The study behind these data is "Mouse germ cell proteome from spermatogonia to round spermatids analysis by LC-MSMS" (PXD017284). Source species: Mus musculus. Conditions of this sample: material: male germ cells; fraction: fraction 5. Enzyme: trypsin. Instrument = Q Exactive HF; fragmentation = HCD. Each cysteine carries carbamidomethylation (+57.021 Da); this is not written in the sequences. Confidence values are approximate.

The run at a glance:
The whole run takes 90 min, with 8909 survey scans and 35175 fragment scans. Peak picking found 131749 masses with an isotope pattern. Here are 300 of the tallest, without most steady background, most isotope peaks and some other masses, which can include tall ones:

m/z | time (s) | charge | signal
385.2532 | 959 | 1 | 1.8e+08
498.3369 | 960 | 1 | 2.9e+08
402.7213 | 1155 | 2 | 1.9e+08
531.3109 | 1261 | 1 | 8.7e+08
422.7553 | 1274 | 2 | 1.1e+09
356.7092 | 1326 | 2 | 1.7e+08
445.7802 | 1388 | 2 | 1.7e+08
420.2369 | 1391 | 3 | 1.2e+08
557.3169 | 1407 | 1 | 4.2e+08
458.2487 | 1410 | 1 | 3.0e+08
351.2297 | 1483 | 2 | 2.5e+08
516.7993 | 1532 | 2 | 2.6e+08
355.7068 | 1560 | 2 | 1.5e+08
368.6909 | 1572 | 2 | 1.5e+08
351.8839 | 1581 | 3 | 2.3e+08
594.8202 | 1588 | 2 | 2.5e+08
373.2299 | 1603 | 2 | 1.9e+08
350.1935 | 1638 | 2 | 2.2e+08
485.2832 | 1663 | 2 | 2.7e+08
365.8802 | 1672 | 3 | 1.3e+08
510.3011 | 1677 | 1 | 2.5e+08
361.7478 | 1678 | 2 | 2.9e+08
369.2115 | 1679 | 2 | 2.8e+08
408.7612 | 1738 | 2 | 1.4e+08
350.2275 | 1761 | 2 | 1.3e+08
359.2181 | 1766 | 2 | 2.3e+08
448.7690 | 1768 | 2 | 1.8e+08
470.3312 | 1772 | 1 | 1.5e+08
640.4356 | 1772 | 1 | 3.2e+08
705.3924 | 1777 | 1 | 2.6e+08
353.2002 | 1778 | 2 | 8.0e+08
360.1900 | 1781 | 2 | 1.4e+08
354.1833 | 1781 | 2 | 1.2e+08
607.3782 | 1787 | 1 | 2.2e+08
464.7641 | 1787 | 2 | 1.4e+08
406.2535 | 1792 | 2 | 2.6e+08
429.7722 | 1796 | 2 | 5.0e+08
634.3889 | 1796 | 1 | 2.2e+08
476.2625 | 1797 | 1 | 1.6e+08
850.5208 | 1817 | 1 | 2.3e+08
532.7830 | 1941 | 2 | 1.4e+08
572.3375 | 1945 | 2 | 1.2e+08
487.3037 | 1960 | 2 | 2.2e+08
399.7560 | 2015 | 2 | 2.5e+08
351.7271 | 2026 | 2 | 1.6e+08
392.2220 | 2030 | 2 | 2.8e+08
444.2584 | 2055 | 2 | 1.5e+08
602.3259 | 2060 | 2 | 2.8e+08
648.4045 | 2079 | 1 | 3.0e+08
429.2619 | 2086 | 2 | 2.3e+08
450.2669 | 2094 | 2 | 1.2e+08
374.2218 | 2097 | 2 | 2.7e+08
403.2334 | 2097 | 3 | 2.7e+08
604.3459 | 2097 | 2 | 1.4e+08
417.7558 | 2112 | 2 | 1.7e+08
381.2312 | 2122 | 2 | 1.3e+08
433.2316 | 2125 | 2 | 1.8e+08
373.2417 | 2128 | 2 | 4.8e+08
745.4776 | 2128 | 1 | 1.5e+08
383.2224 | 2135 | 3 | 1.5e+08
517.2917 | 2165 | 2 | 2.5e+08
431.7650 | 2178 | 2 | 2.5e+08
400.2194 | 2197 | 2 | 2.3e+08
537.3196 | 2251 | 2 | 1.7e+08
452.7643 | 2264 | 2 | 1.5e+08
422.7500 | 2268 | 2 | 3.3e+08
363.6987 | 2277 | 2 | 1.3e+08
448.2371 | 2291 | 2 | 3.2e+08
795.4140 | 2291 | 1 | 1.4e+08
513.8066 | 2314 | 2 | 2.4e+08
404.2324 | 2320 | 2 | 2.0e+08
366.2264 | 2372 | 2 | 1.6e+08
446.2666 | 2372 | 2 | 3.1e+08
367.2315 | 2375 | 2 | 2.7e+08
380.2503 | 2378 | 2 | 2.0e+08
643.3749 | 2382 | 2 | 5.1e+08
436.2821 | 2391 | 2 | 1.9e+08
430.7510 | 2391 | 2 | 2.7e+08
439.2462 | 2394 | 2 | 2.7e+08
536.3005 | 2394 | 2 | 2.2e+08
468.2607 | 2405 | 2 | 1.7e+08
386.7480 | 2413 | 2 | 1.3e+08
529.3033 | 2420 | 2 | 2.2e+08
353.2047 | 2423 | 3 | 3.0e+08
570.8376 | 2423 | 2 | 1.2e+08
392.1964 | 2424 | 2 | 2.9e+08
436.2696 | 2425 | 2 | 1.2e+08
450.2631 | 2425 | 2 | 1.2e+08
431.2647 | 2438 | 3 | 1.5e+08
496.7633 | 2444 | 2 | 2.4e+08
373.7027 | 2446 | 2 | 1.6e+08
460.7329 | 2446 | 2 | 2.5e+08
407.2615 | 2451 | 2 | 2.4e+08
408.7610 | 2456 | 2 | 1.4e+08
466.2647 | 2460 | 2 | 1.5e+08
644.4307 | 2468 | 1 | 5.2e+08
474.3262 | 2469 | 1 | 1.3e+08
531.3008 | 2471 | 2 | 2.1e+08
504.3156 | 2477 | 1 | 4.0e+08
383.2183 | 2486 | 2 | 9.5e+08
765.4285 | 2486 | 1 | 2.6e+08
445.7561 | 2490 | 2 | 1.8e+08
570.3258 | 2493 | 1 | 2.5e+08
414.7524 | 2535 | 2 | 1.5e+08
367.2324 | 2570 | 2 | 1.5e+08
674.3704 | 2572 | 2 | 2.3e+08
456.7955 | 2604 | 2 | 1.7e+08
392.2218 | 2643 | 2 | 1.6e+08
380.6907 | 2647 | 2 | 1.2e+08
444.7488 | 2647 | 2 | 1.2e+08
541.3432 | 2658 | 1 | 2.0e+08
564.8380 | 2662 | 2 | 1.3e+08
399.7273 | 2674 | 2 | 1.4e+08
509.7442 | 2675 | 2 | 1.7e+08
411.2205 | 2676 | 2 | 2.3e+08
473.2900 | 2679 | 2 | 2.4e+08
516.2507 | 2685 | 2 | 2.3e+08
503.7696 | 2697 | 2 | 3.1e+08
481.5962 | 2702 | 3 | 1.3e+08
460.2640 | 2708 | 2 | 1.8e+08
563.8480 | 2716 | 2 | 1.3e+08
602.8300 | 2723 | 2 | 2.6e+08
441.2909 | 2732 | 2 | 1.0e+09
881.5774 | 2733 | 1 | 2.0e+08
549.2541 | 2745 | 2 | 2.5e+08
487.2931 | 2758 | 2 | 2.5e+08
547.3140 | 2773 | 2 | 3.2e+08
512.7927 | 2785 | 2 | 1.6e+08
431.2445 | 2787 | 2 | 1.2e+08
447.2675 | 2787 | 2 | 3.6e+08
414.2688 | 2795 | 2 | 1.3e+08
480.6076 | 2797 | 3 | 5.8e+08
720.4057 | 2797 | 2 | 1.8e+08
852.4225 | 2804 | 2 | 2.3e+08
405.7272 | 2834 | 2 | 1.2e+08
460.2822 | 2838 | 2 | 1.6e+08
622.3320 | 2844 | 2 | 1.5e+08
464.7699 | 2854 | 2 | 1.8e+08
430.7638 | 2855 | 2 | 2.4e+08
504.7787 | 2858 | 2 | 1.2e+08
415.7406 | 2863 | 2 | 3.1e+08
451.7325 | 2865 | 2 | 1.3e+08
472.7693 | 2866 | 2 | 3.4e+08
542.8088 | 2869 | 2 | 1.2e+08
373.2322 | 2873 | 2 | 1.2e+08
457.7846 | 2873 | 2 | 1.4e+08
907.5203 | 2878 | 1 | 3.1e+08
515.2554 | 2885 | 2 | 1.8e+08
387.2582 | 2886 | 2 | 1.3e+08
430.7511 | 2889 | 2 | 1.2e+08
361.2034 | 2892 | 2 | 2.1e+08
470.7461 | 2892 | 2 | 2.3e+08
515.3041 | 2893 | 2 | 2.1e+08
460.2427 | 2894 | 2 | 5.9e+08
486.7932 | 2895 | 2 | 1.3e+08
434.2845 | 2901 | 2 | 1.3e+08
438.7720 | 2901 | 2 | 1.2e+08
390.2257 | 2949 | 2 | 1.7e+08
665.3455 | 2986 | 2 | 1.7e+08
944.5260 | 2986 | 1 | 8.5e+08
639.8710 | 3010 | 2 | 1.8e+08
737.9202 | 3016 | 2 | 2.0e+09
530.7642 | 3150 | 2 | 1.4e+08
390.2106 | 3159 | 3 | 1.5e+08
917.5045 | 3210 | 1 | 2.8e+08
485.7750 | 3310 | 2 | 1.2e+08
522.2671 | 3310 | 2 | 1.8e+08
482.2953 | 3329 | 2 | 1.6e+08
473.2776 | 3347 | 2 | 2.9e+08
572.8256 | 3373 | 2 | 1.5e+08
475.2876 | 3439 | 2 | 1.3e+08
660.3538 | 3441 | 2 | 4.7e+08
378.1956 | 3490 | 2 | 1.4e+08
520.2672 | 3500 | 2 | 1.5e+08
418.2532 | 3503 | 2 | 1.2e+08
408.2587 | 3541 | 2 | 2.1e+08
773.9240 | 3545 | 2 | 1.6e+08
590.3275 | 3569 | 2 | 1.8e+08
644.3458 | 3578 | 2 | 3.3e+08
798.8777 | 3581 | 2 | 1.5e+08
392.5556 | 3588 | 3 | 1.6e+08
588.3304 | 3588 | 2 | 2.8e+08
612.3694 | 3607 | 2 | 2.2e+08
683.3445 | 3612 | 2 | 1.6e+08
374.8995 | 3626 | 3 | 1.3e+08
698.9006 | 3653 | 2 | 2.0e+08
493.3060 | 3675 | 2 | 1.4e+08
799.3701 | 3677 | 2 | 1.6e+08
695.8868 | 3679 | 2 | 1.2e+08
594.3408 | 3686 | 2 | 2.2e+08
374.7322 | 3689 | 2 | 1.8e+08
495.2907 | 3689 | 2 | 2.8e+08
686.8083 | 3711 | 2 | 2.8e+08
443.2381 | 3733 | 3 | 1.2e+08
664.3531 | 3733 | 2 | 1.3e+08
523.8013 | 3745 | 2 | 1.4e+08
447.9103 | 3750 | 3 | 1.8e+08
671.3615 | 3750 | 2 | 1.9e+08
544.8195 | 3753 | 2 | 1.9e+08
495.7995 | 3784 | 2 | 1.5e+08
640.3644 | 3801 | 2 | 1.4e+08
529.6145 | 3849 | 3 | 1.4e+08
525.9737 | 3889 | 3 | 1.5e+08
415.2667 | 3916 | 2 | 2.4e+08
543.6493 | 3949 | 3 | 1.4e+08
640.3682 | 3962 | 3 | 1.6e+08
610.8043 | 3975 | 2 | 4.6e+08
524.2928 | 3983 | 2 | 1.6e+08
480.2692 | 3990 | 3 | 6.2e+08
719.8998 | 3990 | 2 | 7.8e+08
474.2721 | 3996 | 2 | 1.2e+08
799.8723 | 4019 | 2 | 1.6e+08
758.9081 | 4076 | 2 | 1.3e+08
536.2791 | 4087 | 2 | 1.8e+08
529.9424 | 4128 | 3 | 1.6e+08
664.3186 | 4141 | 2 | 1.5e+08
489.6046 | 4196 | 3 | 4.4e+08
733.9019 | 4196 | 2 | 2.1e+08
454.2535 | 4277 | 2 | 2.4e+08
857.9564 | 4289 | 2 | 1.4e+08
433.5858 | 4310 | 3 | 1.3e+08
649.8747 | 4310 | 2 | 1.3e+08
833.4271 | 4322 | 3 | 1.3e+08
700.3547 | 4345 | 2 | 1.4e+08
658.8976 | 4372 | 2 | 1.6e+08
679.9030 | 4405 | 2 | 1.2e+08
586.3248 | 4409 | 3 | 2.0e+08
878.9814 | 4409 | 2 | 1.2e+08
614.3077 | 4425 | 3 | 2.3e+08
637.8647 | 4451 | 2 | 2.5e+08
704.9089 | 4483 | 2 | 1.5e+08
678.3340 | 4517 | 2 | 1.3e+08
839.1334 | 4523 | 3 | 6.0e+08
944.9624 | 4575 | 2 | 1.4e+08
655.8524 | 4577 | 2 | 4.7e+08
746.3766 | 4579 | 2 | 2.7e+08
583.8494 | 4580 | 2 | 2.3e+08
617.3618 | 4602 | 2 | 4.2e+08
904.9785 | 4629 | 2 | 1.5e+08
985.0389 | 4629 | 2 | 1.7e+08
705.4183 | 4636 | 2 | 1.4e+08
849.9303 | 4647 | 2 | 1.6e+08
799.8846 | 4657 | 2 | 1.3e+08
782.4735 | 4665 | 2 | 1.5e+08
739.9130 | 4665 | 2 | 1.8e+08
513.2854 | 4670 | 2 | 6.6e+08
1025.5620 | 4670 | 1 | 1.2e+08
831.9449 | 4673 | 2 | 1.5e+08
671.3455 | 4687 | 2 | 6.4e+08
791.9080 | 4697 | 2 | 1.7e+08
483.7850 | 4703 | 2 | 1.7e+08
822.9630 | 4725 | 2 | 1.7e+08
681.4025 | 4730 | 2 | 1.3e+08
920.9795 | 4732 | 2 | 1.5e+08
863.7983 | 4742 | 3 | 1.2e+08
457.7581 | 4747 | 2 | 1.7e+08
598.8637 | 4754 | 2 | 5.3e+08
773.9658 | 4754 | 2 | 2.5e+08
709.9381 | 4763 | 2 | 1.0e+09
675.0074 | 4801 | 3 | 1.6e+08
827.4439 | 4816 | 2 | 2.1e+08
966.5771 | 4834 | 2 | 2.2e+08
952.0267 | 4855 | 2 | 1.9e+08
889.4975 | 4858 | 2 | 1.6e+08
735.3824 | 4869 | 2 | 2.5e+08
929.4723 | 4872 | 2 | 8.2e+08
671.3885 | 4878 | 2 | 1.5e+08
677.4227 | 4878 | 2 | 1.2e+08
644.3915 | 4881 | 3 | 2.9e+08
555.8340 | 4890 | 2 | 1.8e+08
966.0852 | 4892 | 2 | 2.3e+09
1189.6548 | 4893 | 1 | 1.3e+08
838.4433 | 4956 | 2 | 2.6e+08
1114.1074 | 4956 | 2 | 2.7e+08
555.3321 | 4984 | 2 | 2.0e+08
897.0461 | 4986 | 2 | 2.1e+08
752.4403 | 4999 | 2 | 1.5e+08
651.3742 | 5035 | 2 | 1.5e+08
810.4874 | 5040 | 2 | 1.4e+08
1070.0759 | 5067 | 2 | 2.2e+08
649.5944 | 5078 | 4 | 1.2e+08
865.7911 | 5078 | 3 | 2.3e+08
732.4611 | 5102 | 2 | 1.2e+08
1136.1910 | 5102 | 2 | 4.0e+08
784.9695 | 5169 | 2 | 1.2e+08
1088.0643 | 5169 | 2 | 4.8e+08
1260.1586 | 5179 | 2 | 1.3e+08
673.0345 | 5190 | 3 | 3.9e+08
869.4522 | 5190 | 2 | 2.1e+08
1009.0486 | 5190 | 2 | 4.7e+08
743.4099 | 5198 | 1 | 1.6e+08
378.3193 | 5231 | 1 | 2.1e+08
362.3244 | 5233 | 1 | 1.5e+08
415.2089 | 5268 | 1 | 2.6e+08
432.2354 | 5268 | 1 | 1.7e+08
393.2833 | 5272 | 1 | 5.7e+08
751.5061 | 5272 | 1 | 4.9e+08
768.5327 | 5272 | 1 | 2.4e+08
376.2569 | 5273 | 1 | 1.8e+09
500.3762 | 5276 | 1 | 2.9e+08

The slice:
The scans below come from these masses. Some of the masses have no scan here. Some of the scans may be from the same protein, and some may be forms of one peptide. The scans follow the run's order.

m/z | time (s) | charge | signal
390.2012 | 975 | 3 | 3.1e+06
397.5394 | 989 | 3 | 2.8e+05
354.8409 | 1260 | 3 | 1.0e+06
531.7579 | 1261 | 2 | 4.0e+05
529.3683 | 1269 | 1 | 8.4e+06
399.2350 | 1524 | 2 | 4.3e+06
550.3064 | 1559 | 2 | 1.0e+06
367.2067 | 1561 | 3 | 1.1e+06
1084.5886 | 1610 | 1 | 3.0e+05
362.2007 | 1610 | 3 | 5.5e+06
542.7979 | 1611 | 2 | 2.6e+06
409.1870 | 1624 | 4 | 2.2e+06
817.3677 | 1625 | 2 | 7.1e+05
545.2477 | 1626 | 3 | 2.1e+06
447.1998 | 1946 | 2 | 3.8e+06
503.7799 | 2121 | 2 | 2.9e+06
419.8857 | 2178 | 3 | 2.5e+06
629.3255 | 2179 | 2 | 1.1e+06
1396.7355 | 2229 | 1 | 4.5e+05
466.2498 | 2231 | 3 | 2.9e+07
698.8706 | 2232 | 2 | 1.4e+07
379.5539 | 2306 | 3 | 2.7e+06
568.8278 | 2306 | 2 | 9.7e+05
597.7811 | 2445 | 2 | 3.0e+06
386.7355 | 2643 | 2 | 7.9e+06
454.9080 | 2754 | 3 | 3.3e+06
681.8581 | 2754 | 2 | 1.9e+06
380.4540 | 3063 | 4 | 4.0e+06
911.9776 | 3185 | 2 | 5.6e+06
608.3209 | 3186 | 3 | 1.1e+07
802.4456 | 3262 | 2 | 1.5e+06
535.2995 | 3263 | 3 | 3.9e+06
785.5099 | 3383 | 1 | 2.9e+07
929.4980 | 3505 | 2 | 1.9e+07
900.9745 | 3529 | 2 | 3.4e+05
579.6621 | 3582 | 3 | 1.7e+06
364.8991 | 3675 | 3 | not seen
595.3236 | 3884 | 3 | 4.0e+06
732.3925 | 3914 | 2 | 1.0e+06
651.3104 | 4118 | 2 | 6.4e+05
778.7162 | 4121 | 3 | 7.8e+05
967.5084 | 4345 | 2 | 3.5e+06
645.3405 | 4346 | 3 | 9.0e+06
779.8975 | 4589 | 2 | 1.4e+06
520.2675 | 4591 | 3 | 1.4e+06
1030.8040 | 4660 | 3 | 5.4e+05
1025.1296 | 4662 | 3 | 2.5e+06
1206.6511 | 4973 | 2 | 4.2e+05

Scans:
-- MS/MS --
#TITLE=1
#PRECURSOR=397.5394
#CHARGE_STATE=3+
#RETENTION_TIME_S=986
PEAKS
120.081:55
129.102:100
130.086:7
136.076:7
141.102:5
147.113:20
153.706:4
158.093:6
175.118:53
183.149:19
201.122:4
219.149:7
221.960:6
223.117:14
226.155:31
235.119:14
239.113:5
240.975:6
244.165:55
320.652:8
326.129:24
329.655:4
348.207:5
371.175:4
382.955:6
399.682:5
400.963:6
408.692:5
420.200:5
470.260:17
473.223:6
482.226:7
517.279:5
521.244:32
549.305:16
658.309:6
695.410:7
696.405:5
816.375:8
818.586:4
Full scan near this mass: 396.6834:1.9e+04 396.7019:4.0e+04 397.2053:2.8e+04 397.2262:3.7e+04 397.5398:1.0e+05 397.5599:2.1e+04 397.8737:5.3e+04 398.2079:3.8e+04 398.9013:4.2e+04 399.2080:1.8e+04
Candidate sequences: {"KVFGTHTNMR": "very high, 99%"}
Peak assignments: 120.081: Imm-F, 158.093: y1-NH3, 175.118: y1, 320.652: y5-H2O++, 329.655: y5++, 371.175: y6-H2O++, 399.682: y7-H2O++, 408.692: y7++, 420.200: y3, 473.223: y8-H2O++, 482.226: y8++, 521.244: y4, 658.309: y5, 816.375: y7

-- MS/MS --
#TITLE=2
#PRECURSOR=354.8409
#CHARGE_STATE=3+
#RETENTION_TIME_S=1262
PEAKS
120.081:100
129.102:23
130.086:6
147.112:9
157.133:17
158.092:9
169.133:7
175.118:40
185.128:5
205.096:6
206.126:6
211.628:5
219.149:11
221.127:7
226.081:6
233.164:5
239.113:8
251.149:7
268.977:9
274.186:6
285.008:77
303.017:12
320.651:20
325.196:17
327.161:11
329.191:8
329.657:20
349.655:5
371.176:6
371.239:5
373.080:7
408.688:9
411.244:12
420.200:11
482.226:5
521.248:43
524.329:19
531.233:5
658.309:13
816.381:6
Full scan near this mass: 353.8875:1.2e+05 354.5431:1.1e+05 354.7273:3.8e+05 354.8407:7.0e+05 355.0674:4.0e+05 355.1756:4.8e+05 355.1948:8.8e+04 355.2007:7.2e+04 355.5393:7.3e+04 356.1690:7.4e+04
Compared with scan 1, this peptide measures about 128.10 Da lighter. Recurring here: that scan's y1, y3, y4, y5, y5++, y7, y7++ and y8++.
Candidate sequences: {"VFGTHTNMR": "very high, 99%"}
Peak assignments: 120.081: Imm-F, 158.092: y1-NH3, 175.118: y1, 205.096: FG internal, 219.149: a2, 239.113: TH internal, 320.651: y5-H2O++, 329.657: y5++, 371.176: y6-H2O++, 408.688: y7++, 420.200: y3, 482.226: y8++, 521.248: y4, 658.309: y5, 816.381: y7

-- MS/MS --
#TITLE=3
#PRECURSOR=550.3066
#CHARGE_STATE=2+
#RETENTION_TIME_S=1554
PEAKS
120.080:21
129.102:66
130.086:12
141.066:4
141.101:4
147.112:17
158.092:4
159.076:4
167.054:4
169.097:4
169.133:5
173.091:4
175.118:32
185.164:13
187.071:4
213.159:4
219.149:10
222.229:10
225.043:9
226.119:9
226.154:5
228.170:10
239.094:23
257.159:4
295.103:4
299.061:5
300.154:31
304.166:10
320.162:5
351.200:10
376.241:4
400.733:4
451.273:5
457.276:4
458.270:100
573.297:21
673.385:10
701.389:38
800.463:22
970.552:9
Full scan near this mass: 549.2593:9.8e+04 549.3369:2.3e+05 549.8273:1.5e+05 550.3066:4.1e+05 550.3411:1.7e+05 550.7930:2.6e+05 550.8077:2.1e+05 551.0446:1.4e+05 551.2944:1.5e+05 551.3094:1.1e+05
Candidate sequences: {"ADIVKDPVSR": "very high, 99%"}
Peak assignments: 158.092: y1-NH3, 159.076: a2, 175.118: y1, 185.164: IV-CO internal, 187.071: b2, 213.159: IV internal, 228.170: VK internal, 300.154: b3, 351.200: y6++, 400.733: y7++, 457.276: y8++, 458.270: y4, 573.297: y5, 701.389: y6, 800.463: y7

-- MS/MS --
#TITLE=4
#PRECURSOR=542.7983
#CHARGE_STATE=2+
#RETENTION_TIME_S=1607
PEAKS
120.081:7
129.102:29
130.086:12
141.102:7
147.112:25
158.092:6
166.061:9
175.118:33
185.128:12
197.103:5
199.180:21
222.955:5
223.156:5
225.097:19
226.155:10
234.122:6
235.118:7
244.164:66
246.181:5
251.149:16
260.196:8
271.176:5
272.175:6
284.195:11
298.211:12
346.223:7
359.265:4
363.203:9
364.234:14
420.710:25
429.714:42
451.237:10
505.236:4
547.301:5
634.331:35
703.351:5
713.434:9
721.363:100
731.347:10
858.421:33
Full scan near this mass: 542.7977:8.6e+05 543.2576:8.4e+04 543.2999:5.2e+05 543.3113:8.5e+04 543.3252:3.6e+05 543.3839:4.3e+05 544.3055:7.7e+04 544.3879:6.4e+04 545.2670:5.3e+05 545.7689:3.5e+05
Candidate sequences: {"LLHSSQMLR": "very high, 99%"}
Peak assignments: 158.092: y1-NH3, 175.118: y1, 197.103: HS-CO internal, 199.180: a2, 223.156: LH-CO internal, 225.097: HS internal, 251.149: LH internal, 271.176: y2-NH3, 346.223: b3-H2O, 364.234: b3, 420.710: y7-H2O++, 429.714: y7++, 547.301: y4, 634.331: y5, 703.351: y6-H2O, 721.363: y6, 858.421: y7

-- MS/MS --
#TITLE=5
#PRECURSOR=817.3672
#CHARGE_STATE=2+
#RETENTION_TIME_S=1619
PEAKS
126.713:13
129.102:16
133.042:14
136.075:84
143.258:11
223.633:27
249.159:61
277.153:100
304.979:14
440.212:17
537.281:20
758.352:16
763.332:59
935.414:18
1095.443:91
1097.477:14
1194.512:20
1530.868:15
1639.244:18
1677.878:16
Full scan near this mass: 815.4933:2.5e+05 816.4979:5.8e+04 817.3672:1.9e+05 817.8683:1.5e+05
Candidate sequences: {"LYYVCTAPHCGHR": "high, 90%"}
Peak assignments: 133.042: Imm-C(cam), 136.075: Imm-Y, 249.159: a2, 277.153: b2, 440.212: b3, 763.332: y6, 935.414: y8, 1095.443: y9, 1194.512: y10

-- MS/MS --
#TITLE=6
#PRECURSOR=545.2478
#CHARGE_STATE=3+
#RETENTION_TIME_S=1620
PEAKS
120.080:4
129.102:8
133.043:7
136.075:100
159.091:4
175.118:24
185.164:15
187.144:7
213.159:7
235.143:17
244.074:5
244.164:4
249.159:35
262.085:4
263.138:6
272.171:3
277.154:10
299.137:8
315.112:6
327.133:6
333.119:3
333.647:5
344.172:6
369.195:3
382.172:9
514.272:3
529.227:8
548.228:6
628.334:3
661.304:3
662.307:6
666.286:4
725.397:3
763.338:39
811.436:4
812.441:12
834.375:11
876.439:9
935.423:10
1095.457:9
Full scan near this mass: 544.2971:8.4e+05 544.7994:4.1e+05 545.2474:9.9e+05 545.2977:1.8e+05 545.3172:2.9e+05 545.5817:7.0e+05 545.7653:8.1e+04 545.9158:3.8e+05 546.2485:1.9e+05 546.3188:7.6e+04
Same neutral mass as scan 5, in a different charge state and at about the same time. The peaks in common include that scan's b2, y6, y8 and y9.
Candidate sequences: {"LYYVCTAPHCGHR": "very high, 99%"}
Peak assignments: 133.043: Imm-C(cam), 136.075: Imm-Y, 175.118: y1, 235.143: YV-CO internal, 244.074: CT-H2O internal, 249.159: a2, 262.085: CT internal, 263.138: YV internal, 277.154: b2, 299.137: YY-CO internal, 315.112: CTA-H2O internal, 327.133: YY internal, 333.119: CTA internal, 333.647: y5++, 369.195: y3, 382.172: y6++, 529.227: y4, 548.228: y9++, 666.286: y5, 763.338: y6, 834.375: y7, 935.423: y8, 1095.457: y9

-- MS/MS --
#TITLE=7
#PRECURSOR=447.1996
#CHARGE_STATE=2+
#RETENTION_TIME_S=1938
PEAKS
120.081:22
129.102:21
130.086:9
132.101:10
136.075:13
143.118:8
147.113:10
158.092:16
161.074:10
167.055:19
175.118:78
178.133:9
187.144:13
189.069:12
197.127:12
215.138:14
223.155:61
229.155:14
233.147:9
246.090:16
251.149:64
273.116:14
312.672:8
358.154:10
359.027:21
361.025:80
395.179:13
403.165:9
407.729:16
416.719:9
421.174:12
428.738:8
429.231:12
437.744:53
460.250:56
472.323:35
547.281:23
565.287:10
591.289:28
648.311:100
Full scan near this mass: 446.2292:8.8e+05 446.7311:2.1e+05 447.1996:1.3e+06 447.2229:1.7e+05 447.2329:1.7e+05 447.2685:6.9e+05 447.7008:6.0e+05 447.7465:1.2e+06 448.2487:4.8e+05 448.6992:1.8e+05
Candidate sequences: {"GGMGMGLDR": "very high, 99%"}
Peak assignments: 158.092: y1-NH3, 175.118: y1, 246.090: b3, 273.116: y2-NH3, 460.250: y4, 591.289: y5, 648.311: y6

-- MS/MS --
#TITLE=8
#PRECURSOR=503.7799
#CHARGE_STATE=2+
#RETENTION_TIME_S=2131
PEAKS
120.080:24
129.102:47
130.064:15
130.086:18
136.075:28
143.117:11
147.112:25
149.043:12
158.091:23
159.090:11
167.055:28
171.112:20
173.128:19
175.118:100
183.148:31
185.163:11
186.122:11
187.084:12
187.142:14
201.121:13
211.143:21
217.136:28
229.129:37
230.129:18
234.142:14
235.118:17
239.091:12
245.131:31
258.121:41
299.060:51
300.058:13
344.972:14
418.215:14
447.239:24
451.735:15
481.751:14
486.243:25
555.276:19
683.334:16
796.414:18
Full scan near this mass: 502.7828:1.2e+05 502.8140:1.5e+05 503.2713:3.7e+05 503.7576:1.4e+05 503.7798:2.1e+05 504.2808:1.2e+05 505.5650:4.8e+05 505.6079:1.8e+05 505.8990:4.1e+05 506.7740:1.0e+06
Candidate sequences: {"LPLQHGWR": "very high, 99%"}
Peak assignments: 158.091: y1-NH3, 159.090: Imm-W, 175.118: y1, 183.148: a2, 211.143: b2, 418.215: y3, 447.239: y7++, 555.276: y4, 683.334: y5, 796.414: y6

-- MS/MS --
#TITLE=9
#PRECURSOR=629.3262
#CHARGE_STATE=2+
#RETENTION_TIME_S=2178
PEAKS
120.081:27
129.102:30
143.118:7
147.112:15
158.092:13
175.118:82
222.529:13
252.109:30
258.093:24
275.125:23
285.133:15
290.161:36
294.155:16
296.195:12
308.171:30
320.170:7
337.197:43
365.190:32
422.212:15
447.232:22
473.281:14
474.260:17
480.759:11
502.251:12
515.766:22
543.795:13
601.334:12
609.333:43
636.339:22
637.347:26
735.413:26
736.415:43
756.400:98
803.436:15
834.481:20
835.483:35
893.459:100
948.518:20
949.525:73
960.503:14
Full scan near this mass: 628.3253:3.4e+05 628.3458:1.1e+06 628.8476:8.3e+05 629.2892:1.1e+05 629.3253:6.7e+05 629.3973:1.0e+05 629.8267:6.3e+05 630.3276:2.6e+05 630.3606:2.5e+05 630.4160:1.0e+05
Candidate sequences: {"AGVHHFFSSLR": "very high, 99%"}
Peak assignments: 120.081: Imm-F, 158.092: y1-NH3, 175.118: y1, 294.155: GVH internal, 337.197: a4, 365.190: b4, 447.232: y7++, 502.251: b5, 515.766: y8++, 609.333: y5, 756.400: y6, 893.459: y7

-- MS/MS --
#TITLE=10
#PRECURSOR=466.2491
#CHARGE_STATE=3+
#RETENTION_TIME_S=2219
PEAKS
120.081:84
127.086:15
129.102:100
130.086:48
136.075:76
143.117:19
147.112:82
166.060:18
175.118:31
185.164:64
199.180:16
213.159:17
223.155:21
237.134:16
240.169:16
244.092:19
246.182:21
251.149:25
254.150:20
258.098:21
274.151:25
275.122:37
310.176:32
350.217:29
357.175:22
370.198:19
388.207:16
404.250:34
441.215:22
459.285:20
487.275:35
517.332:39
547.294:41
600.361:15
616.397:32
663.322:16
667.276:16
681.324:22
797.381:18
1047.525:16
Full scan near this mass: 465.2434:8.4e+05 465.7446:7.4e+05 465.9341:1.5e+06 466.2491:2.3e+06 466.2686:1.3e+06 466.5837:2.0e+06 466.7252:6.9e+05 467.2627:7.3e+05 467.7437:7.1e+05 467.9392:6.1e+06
Candidate sequences: {"LVHHILQDMYK": "very high, 99%"}
Peak assignments: 129.102: y1-H2O, 130.086: y1-NH3, 136.075: Imm-Y, 147.112: y1, 185.164: a2, 213.159: b2, 310.176: y2, 350.217: b3, 357.175: LQD internal, 388.207: HHI internal, 441.215: y3, 487.275: b4, 600.361: b5, 667.276: y5-NH3, 797.381: y6, 1047.525: y8

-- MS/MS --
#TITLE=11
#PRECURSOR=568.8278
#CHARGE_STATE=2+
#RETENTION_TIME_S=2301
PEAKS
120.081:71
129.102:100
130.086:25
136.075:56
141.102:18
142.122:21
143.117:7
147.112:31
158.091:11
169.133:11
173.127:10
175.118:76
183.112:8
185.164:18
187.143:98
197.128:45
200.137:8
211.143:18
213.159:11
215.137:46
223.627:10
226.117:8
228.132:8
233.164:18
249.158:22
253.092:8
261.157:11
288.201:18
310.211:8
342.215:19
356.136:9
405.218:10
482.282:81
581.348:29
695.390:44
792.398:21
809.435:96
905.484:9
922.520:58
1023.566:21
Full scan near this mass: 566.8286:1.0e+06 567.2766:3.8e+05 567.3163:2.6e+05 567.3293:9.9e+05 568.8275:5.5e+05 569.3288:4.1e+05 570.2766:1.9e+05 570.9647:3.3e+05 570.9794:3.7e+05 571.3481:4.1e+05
Candidate sequences: {"ITLNNVGHLR": "very high, 99%"}
Peak assignments: 158.091: y1-NH3, 175.118: y1, 187.143: a2, 197.128: b2-H2O, 200.137: LN-CO internal, 215.137: b2, 228.132: LN internal, 288.201: y2, 310.211: b3-H2O, 405.218: y7++, 482.282: y4, 581.348: y5, 695.390: y6, 792.398: y7-NH3, 809.435: y7, 905.484: y8-NH3, 922.520: y8, 1023.566: y9

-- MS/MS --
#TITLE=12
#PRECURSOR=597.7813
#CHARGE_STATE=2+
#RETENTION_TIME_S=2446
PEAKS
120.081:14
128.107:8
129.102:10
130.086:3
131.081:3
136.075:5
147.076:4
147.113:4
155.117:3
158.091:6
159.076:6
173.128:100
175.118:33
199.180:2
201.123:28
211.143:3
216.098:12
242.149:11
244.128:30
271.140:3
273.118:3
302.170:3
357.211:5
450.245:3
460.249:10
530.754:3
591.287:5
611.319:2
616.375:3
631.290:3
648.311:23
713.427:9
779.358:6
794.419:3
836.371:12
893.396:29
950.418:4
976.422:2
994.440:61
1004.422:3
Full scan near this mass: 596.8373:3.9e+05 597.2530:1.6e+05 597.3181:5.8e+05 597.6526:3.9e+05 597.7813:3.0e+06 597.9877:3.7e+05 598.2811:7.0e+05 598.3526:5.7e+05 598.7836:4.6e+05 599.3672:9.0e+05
Relative to scan 7, this peptide measures about 301.16 Da heavier. Shared peaks include that scan's y1, y4, y5 and y6.
Candidate sequences: {"TVTGGMGMGLDR": "very high, 99%"}
Peak assignments: 131.081: TG-CO internal, 158.091: y1-NH3, 159.076: TG internal, 173.128: a2, 175.118: y1, 201.123: b2, 216.098: TGG internal, 273.118: y2-NH3, 302.170: b3, 460.249: y4, 591.287: y5, 631.290: y6-NH3, 648.311: y6, 779.358: y7, 836.371: y8, 893.396: y9, 976.422: y10-H2O, 994.440: y10

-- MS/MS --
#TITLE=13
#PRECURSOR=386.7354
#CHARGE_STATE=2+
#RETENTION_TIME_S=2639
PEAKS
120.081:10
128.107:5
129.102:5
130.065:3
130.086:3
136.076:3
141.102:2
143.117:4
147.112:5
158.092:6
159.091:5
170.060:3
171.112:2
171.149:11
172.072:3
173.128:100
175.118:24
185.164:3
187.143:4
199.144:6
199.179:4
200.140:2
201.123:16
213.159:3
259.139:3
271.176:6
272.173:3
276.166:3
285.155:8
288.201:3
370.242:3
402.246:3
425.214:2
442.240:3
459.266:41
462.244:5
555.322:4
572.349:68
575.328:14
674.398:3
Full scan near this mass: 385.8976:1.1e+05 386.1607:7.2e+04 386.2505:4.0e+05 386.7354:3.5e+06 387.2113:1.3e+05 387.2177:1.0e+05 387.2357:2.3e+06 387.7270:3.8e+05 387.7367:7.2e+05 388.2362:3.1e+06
Candidate sequences: {"SLIINGR": "very low, 35%", "SLLLNGR": "very low, 35%", "other": "very low, 30%"}
These differ only by I and L, which have the same mass.
Peak assignments, taking the likeliest candidate: 158.092: y1-NH3, 172.072: NG internal, 173.128: a2, 175.118: y1, 201.123: b2, 285.155: ING internal, 442.240: y4-NH3, 459.266: y4, 555.322: y5-NH3, 572.349: y5

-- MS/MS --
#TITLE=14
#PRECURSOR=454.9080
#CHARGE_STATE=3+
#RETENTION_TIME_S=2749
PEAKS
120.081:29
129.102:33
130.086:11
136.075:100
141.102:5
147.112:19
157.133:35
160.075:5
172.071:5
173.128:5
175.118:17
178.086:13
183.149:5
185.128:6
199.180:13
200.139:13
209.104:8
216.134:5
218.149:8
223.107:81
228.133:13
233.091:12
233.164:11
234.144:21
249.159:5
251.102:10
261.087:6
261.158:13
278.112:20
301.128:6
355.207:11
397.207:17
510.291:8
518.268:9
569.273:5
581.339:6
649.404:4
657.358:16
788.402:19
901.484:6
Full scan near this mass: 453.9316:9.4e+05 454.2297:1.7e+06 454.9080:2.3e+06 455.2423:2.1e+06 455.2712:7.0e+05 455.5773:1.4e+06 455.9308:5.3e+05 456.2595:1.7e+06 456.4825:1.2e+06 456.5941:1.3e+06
Candidate sequences: {"ALYNLGNVYHAK": "low, 50%", "ALYNIGNVYHAK": "low, 50%"}
These differ only by I and L, which have the same mass.
Peak assignments, taking the likeliest candidate: 129.102: y1-H2O, 130.086: y1-NH3, 136.075: Imm-Y, 147.112: y1, 157.133: a2, 185.128: b2, 200.139: y2-H2O, 218.149: y2, 355.207: y3, 518.268: y4, 788.402: y7, 901.484: y8

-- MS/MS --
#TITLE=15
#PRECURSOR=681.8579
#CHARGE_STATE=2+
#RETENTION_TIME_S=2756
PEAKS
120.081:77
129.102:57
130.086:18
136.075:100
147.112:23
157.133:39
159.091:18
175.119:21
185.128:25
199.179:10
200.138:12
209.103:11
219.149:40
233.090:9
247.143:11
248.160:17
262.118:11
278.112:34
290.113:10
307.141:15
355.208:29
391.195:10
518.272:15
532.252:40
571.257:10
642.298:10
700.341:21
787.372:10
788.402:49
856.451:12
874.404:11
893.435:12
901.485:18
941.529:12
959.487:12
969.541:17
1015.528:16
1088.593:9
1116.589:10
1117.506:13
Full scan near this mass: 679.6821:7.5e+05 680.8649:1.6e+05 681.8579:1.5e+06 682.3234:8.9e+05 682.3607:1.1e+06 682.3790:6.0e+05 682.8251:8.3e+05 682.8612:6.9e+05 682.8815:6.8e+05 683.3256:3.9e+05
Candidate sequences: {"ALYNLGNVYHAK": "low, 50%", "ALYNIGNVYHAK": "low, 50%"}
These differ only by I and L, which have the same mass.
Peak assignments, taking the likeliest candidate: 129.102: y1-H2O, 130.086: y1-NH3, 136.075: Imm-Y, 147.112: y1, 157.133: a2, 185.128: b2, 200.138: y2-H2O, 355.208: y3, 391.195: LYN internal, 518.272: y4, 788.402: y7, 901.485: y8, 1015.528: y9

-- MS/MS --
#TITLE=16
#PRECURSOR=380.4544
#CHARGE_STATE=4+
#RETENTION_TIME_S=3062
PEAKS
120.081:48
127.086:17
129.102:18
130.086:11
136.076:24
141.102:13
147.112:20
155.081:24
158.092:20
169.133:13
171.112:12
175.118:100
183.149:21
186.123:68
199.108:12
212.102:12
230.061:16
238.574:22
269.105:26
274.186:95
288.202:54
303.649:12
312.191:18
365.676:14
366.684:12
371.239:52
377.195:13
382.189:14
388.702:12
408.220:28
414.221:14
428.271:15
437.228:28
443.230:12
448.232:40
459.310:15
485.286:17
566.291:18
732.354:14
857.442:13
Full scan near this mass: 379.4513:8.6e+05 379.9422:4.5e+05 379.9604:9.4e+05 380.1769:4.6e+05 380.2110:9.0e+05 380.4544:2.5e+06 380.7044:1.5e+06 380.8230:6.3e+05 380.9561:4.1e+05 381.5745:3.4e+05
Candidate sequences: no peptide assigned

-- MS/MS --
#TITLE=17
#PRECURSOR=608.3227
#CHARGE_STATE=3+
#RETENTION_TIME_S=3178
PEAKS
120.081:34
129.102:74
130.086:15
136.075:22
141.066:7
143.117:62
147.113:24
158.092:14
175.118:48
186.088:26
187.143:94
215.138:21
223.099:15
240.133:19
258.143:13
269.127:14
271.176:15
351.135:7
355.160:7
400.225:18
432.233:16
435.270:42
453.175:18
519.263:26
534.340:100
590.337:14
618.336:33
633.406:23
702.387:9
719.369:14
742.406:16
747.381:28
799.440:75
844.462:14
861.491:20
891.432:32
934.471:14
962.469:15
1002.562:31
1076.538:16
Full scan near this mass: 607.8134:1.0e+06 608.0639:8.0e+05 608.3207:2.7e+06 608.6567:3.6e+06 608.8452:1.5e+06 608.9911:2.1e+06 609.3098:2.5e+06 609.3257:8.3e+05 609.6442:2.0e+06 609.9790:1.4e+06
Candidate sequences: {"RFQSVESGANNVVFIR": "very high, 99%"}
Peak assignments: 120.081: Imm-F, 158.092: y1-NH3, 175.118: y1, 186.088: AN internal, 271.176: y2-NH3, 432.233: b3, 435.270: y3, 519.263: b4, 534.340: y4, 590.337: a5, 618.336: b5, 633.406: y5, 747.381: b6, 844.462: y7-NH3, 861.491: y7, 891.432: b8, 934.471: a9, 962.469: b9

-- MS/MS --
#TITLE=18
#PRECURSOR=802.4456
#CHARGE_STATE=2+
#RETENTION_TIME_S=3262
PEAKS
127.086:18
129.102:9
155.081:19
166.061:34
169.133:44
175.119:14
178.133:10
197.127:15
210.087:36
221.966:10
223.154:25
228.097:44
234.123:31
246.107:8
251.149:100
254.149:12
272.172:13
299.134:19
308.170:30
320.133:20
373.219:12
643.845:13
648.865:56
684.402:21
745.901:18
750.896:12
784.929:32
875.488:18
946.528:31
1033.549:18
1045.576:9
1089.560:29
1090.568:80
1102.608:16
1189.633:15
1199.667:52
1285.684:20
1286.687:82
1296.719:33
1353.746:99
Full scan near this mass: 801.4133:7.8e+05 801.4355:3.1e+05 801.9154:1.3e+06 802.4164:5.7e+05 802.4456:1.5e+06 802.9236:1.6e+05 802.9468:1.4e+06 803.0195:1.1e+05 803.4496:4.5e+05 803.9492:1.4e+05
Candidate sequences: {"LHGPPGVASASQLLTR": "very high, 99%"}
Peak assignments: 127.086: GP-CO internal, 155.081: GP internal, 175.119: y1, 223.154: a2, 228.097: SAS-H2O internal, 246.107: SAS internal, 251.149: b2, 254.149: PGV internal, 308.170: b3, 648.865: y13++, 745.901: y15++, 875.488: y8, 946.528: y9, 1102.608: y11, 1199.667: y12, 1296.719: y13, 1353.746: y14

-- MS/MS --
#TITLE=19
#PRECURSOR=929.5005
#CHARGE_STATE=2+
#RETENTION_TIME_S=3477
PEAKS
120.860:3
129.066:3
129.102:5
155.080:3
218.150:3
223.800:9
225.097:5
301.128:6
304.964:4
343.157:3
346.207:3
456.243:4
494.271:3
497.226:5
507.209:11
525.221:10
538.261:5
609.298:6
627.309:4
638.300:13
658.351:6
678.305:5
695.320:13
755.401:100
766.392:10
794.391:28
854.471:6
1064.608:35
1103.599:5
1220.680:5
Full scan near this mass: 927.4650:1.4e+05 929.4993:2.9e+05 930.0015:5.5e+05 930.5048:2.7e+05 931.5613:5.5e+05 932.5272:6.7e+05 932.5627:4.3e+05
Candidate sequences: {"NWSHLGVPIVPPSQQAK": "very high, 99%"}
Peak assignments: 129.102: y1-H2O, 218.150: y2, 225.097: SH internal, 301.128: b2, 346.207: y3, 497.226: a4, 507.209: b4-H2O, 525.221: b4, 538.261: PPSQQ internal, 609.298: PPSQQA internal, 638.300: b5, 658.351: y6, 678.305: b6-NH3, 695.320: b6, 755.401: y7, 766.392: a7, 794.391: b7, 854.471: y8, 1064.608: y10, 1103.599: b10, 1220.680: y12

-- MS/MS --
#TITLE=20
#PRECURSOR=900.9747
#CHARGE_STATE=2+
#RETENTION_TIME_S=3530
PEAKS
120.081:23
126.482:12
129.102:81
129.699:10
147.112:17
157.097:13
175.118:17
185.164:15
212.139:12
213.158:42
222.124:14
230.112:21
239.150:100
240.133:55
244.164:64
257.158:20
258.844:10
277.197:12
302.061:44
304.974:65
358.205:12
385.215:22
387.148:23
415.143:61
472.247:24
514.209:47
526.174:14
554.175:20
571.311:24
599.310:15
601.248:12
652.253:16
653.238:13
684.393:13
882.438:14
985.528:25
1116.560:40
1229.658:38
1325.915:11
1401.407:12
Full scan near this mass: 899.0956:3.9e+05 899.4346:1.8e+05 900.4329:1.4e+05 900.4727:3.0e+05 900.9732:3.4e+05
Candidate sequences: {"QKQWLMTEALVNNPK picked at isotope +1": "very high, 99%"}
Peak assignments: 129.102: y1-H2O, 147.112: y1, 185.164: LV-CO internal, 213.158: LV internal, 239.150: b2-H2O, 240.133: b2-NH3, 244.164: y2, 257.158: b2, 358.205: y3, 385.215: b3, 472.247: y4, 571.311: y5, 684.393: b5, 985.528: y9, 1116.560: b9, 1229.658: y11

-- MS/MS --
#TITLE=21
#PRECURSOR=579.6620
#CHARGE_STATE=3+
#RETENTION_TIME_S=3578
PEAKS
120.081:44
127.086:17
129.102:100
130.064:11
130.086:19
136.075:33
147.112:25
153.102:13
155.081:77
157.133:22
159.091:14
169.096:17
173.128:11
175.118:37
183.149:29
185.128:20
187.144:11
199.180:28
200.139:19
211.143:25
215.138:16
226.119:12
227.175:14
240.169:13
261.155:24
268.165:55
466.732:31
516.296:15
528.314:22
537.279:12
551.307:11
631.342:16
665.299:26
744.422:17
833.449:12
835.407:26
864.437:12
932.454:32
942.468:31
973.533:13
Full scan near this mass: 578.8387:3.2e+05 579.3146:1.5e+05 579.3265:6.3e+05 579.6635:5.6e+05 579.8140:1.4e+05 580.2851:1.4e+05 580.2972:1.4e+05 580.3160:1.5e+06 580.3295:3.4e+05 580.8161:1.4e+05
Candidate sequences: unidentified

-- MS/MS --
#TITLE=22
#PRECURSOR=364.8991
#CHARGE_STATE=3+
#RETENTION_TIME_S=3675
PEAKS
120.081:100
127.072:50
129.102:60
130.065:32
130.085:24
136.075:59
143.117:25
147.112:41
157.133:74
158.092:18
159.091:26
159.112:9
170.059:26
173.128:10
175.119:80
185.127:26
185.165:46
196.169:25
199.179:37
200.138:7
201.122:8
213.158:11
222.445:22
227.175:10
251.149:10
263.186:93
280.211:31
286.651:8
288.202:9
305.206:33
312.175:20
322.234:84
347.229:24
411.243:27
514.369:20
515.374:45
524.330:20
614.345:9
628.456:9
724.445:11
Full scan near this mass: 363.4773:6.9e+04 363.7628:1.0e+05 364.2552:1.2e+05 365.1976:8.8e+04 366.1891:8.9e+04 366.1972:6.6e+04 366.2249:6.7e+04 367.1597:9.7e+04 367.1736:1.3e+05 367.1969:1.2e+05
Candidate sequences: {"ALLASLIVHR": "very high, 99%"}
Peak assignments: 157.133: a2, 158.092: y1-NH3, 175.119: y1, 185.127: b2, 312.175: y2, 411.243: y3, 524.330: y4, 724.445: y6

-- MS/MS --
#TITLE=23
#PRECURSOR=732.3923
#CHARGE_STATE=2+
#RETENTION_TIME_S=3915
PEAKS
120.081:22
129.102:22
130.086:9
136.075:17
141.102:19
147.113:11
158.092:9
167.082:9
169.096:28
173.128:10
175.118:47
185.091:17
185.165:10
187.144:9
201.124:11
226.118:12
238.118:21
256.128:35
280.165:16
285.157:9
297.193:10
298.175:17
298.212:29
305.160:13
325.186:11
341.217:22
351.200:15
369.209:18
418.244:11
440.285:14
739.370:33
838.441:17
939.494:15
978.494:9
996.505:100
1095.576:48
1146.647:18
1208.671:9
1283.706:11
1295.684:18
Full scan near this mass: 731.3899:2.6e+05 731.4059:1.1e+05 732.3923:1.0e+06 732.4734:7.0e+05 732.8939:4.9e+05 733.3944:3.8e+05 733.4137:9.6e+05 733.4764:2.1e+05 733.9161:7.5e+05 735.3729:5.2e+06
Candidate sequences: {"APSLVGTVGSVSSFR": "very high, 99%"}
Peak assignments: 120.081: Imm-F, 141.102: a2, 158.092: y1-NH3, 167.082: PS-H2O internal, 169.096: b2, 173.128: SL-CO internal, 175.118: y1, 185.091: PS internal, 201.124: SL internal, 238.118: b3-H2O, 256.128: b3, 280.165: PSL-H2O internal, 298.175: PSL internal, 305.160: y2-NH3, 341.217: a4, 351.200: b4-H2O, 369.209: b4, 739.370: y7, 838.441: y8, 939.494: y9, 978.494: y10-H2O, 996.505: y10, 1095.576: y11, 1295.684: y13

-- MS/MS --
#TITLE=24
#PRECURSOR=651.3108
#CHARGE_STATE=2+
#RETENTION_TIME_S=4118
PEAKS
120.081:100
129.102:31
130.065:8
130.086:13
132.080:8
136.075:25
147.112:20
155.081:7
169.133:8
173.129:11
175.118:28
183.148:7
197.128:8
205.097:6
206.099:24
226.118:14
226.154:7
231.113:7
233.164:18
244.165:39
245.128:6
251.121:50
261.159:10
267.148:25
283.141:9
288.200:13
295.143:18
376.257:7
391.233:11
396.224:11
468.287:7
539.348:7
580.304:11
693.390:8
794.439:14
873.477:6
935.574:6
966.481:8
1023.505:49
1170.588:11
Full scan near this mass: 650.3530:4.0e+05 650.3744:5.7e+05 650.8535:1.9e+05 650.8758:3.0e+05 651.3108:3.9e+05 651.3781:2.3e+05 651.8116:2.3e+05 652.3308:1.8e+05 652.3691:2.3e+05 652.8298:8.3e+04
Candidate sequences: {"MFGGDTLYELR": "very high, 99%"}
Peak assignments: 120.081: Imm-F, 136.075: Imm-Y, 175.118: y1, 205.097: FG internal, 251.121: a2, 288.200: y2, 580.304: y4, 693.390: y5, 794.439: y6, 966.481: y8, 1023.505: y9, 1170.588: y10

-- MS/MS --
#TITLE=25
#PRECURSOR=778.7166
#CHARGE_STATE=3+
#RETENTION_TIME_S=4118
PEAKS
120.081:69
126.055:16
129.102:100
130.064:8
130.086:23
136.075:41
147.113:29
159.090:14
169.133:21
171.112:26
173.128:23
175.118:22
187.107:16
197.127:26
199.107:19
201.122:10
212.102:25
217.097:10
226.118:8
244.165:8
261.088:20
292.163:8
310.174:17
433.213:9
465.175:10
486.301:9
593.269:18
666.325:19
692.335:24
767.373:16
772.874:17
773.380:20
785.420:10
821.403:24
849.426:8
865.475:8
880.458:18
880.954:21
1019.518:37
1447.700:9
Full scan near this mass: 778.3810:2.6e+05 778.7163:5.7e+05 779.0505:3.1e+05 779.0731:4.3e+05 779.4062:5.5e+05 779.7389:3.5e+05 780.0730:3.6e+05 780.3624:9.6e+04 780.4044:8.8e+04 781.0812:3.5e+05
Candidate sequences: none found

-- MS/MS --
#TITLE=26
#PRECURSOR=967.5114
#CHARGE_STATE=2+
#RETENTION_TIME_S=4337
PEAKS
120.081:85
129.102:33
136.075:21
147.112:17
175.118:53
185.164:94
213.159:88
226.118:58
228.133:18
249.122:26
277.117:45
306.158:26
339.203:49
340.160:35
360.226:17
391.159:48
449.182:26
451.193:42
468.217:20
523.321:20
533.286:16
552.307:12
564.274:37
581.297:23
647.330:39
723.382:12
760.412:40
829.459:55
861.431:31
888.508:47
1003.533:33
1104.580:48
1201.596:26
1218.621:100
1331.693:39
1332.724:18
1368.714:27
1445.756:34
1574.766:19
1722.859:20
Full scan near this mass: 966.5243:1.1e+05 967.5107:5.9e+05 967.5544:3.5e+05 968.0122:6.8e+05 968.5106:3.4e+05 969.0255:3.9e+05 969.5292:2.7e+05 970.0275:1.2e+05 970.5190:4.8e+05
Candidate sequences: {"LVFENLNTDKLNNIMR": "very high, 99%"}
Peak assignments: 120.081: Imm-F, 175.118: y1, 185.164: a2, 213.159: b2, 228.133: NL internal, 249.122: FE-CO internal, 277.117: FE internal, 306.158: y2, 360.226: b3, 391.159: FEN internal, 533.286: y4, 647.330: y5, 723.382: y12++, 760.412: y6, 861.431: y14++, 888.508: y7, 1003.533: y8, 1104.580: y9, 1201.596: y10-NH3, 1218.621: y10, 1331.693: y11, 1445.756: y12, 1574.766: y13

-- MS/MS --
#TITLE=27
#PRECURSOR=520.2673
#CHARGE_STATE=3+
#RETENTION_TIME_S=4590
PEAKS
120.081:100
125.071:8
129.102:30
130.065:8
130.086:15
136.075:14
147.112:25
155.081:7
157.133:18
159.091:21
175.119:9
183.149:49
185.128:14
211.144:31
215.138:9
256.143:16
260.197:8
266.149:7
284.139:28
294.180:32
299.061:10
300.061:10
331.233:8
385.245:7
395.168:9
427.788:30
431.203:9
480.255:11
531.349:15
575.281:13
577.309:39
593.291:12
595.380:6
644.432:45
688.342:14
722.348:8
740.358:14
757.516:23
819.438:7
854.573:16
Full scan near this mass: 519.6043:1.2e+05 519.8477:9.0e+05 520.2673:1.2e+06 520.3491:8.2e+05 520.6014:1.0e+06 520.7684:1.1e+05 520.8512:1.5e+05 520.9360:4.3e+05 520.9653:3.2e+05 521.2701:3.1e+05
Candidate sequences: {"KYAETFLEPWFK": "very high, 99%"}
Peak assignments: 120.081: Imm-F, 129.102: y1-H2O, 130.086: y1-NH3, 136.075: Imm-Y, 147.112: y1, 159.091: Imm-W, 256.143: PW-CO internal, 284.139: PW internal, 294.180: y2, 431.203: PWF internal, 480.255: y3, 575.281: b5-H2O, 577.309: y4, 593.291: b5, 688.342: y5-H2O, 722.348: b6-H2O, 740.358: b6, 819.438: y6

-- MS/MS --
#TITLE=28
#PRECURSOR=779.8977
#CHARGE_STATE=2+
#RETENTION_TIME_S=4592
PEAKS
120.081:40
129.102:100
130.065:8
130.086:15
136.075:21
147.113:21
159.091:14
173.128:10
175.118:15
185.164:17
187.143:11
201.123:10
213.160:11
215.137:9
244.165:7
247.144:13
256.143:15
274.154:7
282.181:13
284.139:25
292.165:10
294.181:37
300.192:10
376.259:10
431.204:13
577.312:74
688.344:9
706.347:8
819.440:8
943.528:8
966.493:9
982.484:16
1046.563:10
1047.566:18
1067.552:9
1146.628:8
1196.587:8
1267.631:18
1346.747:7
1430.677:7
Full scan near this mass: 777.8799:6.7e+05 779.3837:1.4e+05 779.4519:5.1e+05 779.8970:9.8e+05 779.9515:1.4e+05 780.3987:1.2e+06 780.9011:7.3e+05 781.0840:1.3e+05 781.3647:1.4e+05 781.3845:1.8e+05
The same neutral mass as scan 27, at another charge and at about the same time. Recurring here: that scan's y1, y2, y4 and y6.
Candidate sequences: {"KYAETFLEPWFK": "very high, 99%"}
Peak assignments: 120.081: Imm-F, 129.102: y1-H2O, 130.086: y1-NH3, 136.075: Imm-Y, 147.113: y1, 159.091: Imm-W, 256.143: PW-CO internal, 274.154: b2-H2O, 284.139: PW internal, 292.165: b2, 294.181: y2, 431.204: PWF internal, 577.312: y4, 688.344: y5-H2O, 706.347: y5, 819.440: y6, 966.493: y7, 982.484: b8, 1067.552: y8, 1196.587: y9, 1267.631: y10, 1430.677: y11

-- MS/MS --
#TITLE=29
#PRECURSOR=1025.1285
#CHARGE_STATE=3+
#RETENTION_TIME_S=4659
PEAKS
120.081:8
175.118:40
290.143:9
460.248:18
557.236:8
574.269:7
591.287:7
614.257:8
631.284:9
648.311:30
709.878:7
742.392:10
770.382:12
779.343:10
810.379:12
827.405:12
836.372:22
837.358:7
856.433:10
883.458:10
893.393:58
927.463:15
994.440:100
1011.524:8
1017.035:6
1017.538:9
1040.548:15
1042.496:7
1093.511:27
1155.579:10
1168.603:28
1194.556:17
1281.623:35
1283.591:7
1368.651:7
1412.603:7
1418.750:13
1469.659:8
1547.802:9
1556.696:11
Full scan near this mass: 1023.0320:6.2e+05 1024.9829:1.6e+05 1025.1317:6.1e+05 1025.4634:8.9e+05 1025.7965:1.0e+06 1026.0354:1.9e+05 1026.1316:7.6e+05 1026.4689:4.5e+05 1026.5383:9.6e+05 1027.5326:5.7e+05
Relative to scan 12, the neutral mass is about 1878.82 Da heavier. Shared peaks include that scan's y1, y4, y5, y6, y8, y9 and y10.
Candidate sequences: {"IGASNMGPVGTGISGSMSGMSTVTGGMGMGLDR": "very high, 99%"}
Peak assignments: 175.118: y1, 290.143: y2, 460.248: y4, 557.236: b6-NH3, 591.287: y5, 614.257: b7-NH3, 631.284: b7, 648.311: y6, 810.379: b9-NH3, 827.405: b9, 836.372: y8, 893.393: y9, 994.440: y10, 1042.496: b12, 1093.511: y11, 1155.579: b13, 1194.556: y12, 1281.623: b15-H2O, 1368.651: b16-H2O, 1469.659: y15

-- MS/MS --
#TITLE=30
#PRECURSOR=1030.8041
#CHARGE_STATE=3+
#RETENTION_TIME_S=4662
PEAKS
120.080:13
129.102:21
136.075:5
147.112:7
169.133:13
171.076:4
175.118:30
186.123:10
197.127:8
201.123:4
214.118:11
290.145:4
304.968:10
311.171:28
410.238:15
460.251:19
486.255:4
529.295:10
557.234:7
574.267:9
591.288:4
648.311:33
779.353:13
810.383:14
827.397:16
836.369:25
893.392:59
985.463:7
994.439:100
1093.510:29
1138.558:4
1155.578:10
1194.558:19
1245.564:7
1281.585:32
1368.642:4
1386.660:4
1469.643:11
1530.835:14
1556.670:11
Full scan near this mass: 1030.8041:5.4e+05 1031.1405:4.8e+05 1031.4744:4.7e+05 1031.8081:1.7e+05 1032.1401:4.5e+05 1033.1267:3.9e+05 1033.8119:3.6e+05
Candidate sequences: {"IGASNMGPVGTGISGSM[Oxidation]SGMSTVTGGMGMGLDR picked at isotope +1": "high, 90%"}
Peak assignments: 169.133: PV-CO internal, 175.118: y1, 197.127: PV internal, 201.123: IS internal, 290.145: y2, 311.171: b4-H2O, 460.251: y4, 557.234: b6-NH3, 574.267: b6, 591.288: y5, 648.311: y6, 779.353: y7, 810.383: b9-NH3, 827.397: b9, 836.369: y8, 893.392: y9, 985.463: b11, 994.439: y10, 1093.510: y11, 1138.558: b13-NH3, 1155.578: b13, 1194.558: y12, 1281.585: y13, 1368.642: b16-H2O, 1386.660: b16, 1469.643: y15, 1556.670: y16

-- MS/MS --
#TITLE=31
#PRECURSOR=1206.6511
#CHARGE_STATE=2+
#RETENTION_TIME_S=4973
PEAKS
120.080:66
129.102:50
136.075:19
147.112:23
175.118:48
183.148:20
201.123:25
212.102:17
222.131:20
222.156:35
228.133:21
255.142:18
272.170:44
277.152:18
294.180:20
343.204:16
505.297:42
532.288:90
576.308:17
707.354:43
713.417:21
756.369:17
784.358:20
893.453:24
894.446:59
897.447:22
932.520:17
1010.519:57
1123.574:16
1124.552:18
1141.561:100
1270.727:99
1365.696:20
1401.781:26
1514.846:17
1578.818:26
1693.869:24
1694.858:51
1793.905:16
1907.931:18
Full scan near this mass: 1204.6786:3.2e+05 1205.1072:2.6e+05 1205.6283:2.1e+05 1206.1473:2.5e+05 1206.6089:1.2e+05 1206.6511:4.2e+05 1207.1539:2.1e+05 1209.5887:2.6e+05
Candidate sequences: {"YLSAPDHLLMPQLNSLLSATVK picked at isotope +1": "high, 90%"}
Peak assignments: 129.102: y1-H2O, 136.075: Imm-Y, 147.112: y1, 277.152: b2, 505.297: y5, 576.308: PDHLL internal, 707.354: PDHLLM internal, 784.358: b7, 897.447: b8, 932.520: y9, 1010.519: b9, 1123.574: b10-H2O, 1141.561: b10, 1270.727: y12, 1401.781: y13, 1514.846: y14, 1793.905: b16

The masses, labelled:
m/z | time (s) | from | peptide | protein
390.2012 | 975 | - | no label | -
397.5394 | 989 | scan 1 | KVFGTHTNMR | Prdm2
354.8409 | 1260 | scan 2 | VFGTHTNMR | Prdm2
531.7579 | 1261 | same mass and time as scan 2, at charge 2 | VFGTHTNMR | Prdm2
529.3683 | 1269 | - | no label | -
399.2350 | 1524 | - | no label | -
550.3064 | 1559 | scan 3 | ADIVKDPVSR | Csnk2a1
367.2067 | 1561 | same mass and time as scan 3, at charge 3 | ADIVKDPVSR | Csnk2a1
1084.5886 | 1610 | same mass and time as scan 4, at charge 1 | LLHSSQMLR | Baz2a
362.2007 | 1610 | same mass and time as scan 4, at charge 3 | LLHSSQMLR | Baz2a
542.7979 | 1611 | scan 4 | LLHSSQMLR | Baz2a
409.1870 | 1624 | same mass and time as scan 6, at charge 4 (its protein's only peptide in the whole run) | LYYVCTAPHCGHR | Polr2i (rests on one peptide)
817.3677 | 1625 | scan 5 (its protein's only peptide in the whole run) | LYYVCTAPHCGHR | Polr2i (rests on one peptide)
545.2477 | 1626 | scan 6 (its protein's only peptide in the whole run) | LYYVCTAPHCGHR | Polr2i (rests on one peptide)
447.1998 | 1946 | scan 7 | GGMGMGLDR | Myef2
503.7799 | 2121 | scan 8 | LPLQHGWR | Baz2a
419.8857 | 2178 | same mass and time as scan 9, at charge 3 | AGVHHFFSSLR | Ints5
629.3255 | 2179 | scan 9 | AGVHHFFSSLR | Ints5
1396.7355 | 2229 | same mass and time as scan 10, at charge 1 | LVHHILQDMYK | Thumpd1
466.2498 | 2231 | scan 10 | LVHHILQDMYK | Thumpd1
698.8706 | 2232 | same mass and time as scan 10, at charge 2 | LVHHILQDMYK | Thumpd1
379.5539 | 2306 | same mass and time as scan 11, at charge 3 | ITLNNVGHLR | Gpsm1
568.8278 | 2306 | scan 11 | ITLNNVGHLR | Gpsm1
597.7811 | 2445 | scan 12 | TVTGGMGMGLDR | Myef2
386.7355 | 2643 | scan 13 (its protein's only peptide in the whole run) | SLIINGR (only a guess) | Dnajb3 (or a close relative), if the peptide is right (rests on one peptide)
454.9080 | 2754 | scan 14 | ALYNLGNVYHAK (I or L uncertain) | Gpsm1 (or a close relative)
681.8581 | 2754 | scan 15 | ALYNLGNVYHAK (I or L uncertain) | Gpsm1 (or a close relative)
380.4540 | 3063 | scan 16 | no label | -
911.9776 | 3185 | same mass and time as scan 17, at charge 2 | RFQSVESGANNVVFIR | Thumpd1
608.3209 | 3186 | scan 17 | RFQSVESGANNVVFIR | Thumpd1
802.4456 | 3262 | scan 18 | LHGPPGVASASQLLTR | Ints5
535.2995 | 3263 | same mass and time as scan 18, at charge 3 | LHGPPGVASASQLLTR | Ints5
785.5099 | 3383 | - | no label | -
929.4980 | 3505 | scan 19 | NWSHLGVPIVPPSQQAK | Stxbp3
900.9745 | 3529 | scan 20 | QKQWLMTEALVNNPK picked at isotope +1 | Gtf2e2
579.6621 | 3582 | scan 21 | no label | -
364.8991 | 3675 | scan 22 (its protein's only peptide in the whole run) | ALLASLIVHR | Aldh3a2 (rests on one peptide)
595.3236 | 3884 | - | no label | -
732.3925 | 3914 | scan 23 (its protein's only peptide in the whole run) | APSLVGTVGSVSSFR | Krt36 (or a close relative), a contaminant (rests on one peptide)
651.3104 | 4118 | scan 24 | MFGGDTLYELR | Ndufaf5
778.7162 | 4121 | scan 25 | no label | -
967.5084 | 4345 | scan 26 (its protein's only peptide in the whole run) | LVFENLNTDKLNNIMR | Tsc22d3 (or a close relative) (rests on one peptide)
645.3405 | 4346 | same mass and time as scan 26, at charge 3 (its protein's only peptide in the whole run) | LVFENLNTDKLNNIMR | Tsc22d3 (or a close relative) (rests on one peptide)
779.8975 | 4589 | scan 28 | KYAETFLEPWFK | Thumpd1
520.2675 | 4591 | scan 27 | KYAETFLEPWFK | Thumpd1
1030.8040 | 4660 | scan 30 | IGASNMGPVGTGISGSM[Oxidation]SGMSTVTGGMGMGLDR picked at isotope +1 | Myef2
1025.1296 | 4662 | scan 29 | IGASNMGPVGTGISGSMSGMSTVTGGMGMGLDR | Myef2
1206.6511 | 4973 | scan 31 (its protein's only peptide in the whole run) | YLSAPDHLLMPQLNSLLSATVK picked at isotope +1 | Cog6 (rests on one peptide)

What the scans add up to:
- Scans 1 and 2: 2 peptides of PR domain zinc finger protein 2 (Prdm2, A2A7B5). These scans cover residues 484-493 of its 1709 residues.
- Scans 4 and 8: 2 peptides of Bromodomain adjacent to zinc finger domain protein 2A (Baz2a, Q91YE5). These scans cover residues 546-553 and 1095-1103 of its 1889 residues.
- Scans 7, 12, 29 and 30: 3 peptides of Myelin expression factor 2 (Myef2, Q8C854). These scans cover residues 438-470 of its 591 residues.
- Scans 9 and 18: 2 peptides of Integrator complex subunit 5 (Ints5, Q8CHT3). These scans cover residues 649-675 of its 1018 residues.
- Scans 10, 17, 27 and 28: 3 peptides of THUMP domain-containing protein 1 (Thumpd1, Q99J36). These scans cover residues 116-131, 140-150 and 178-189 of its 350 residues.
- Scans 11, 14 and 15: 2 peptides of G-protein-signaling modulator 1 (Gpsm1, Q6IR34). These scans cover residues 148-159 and 576-585 of its 673 residues. 1 of the peptides could also come from a close relative.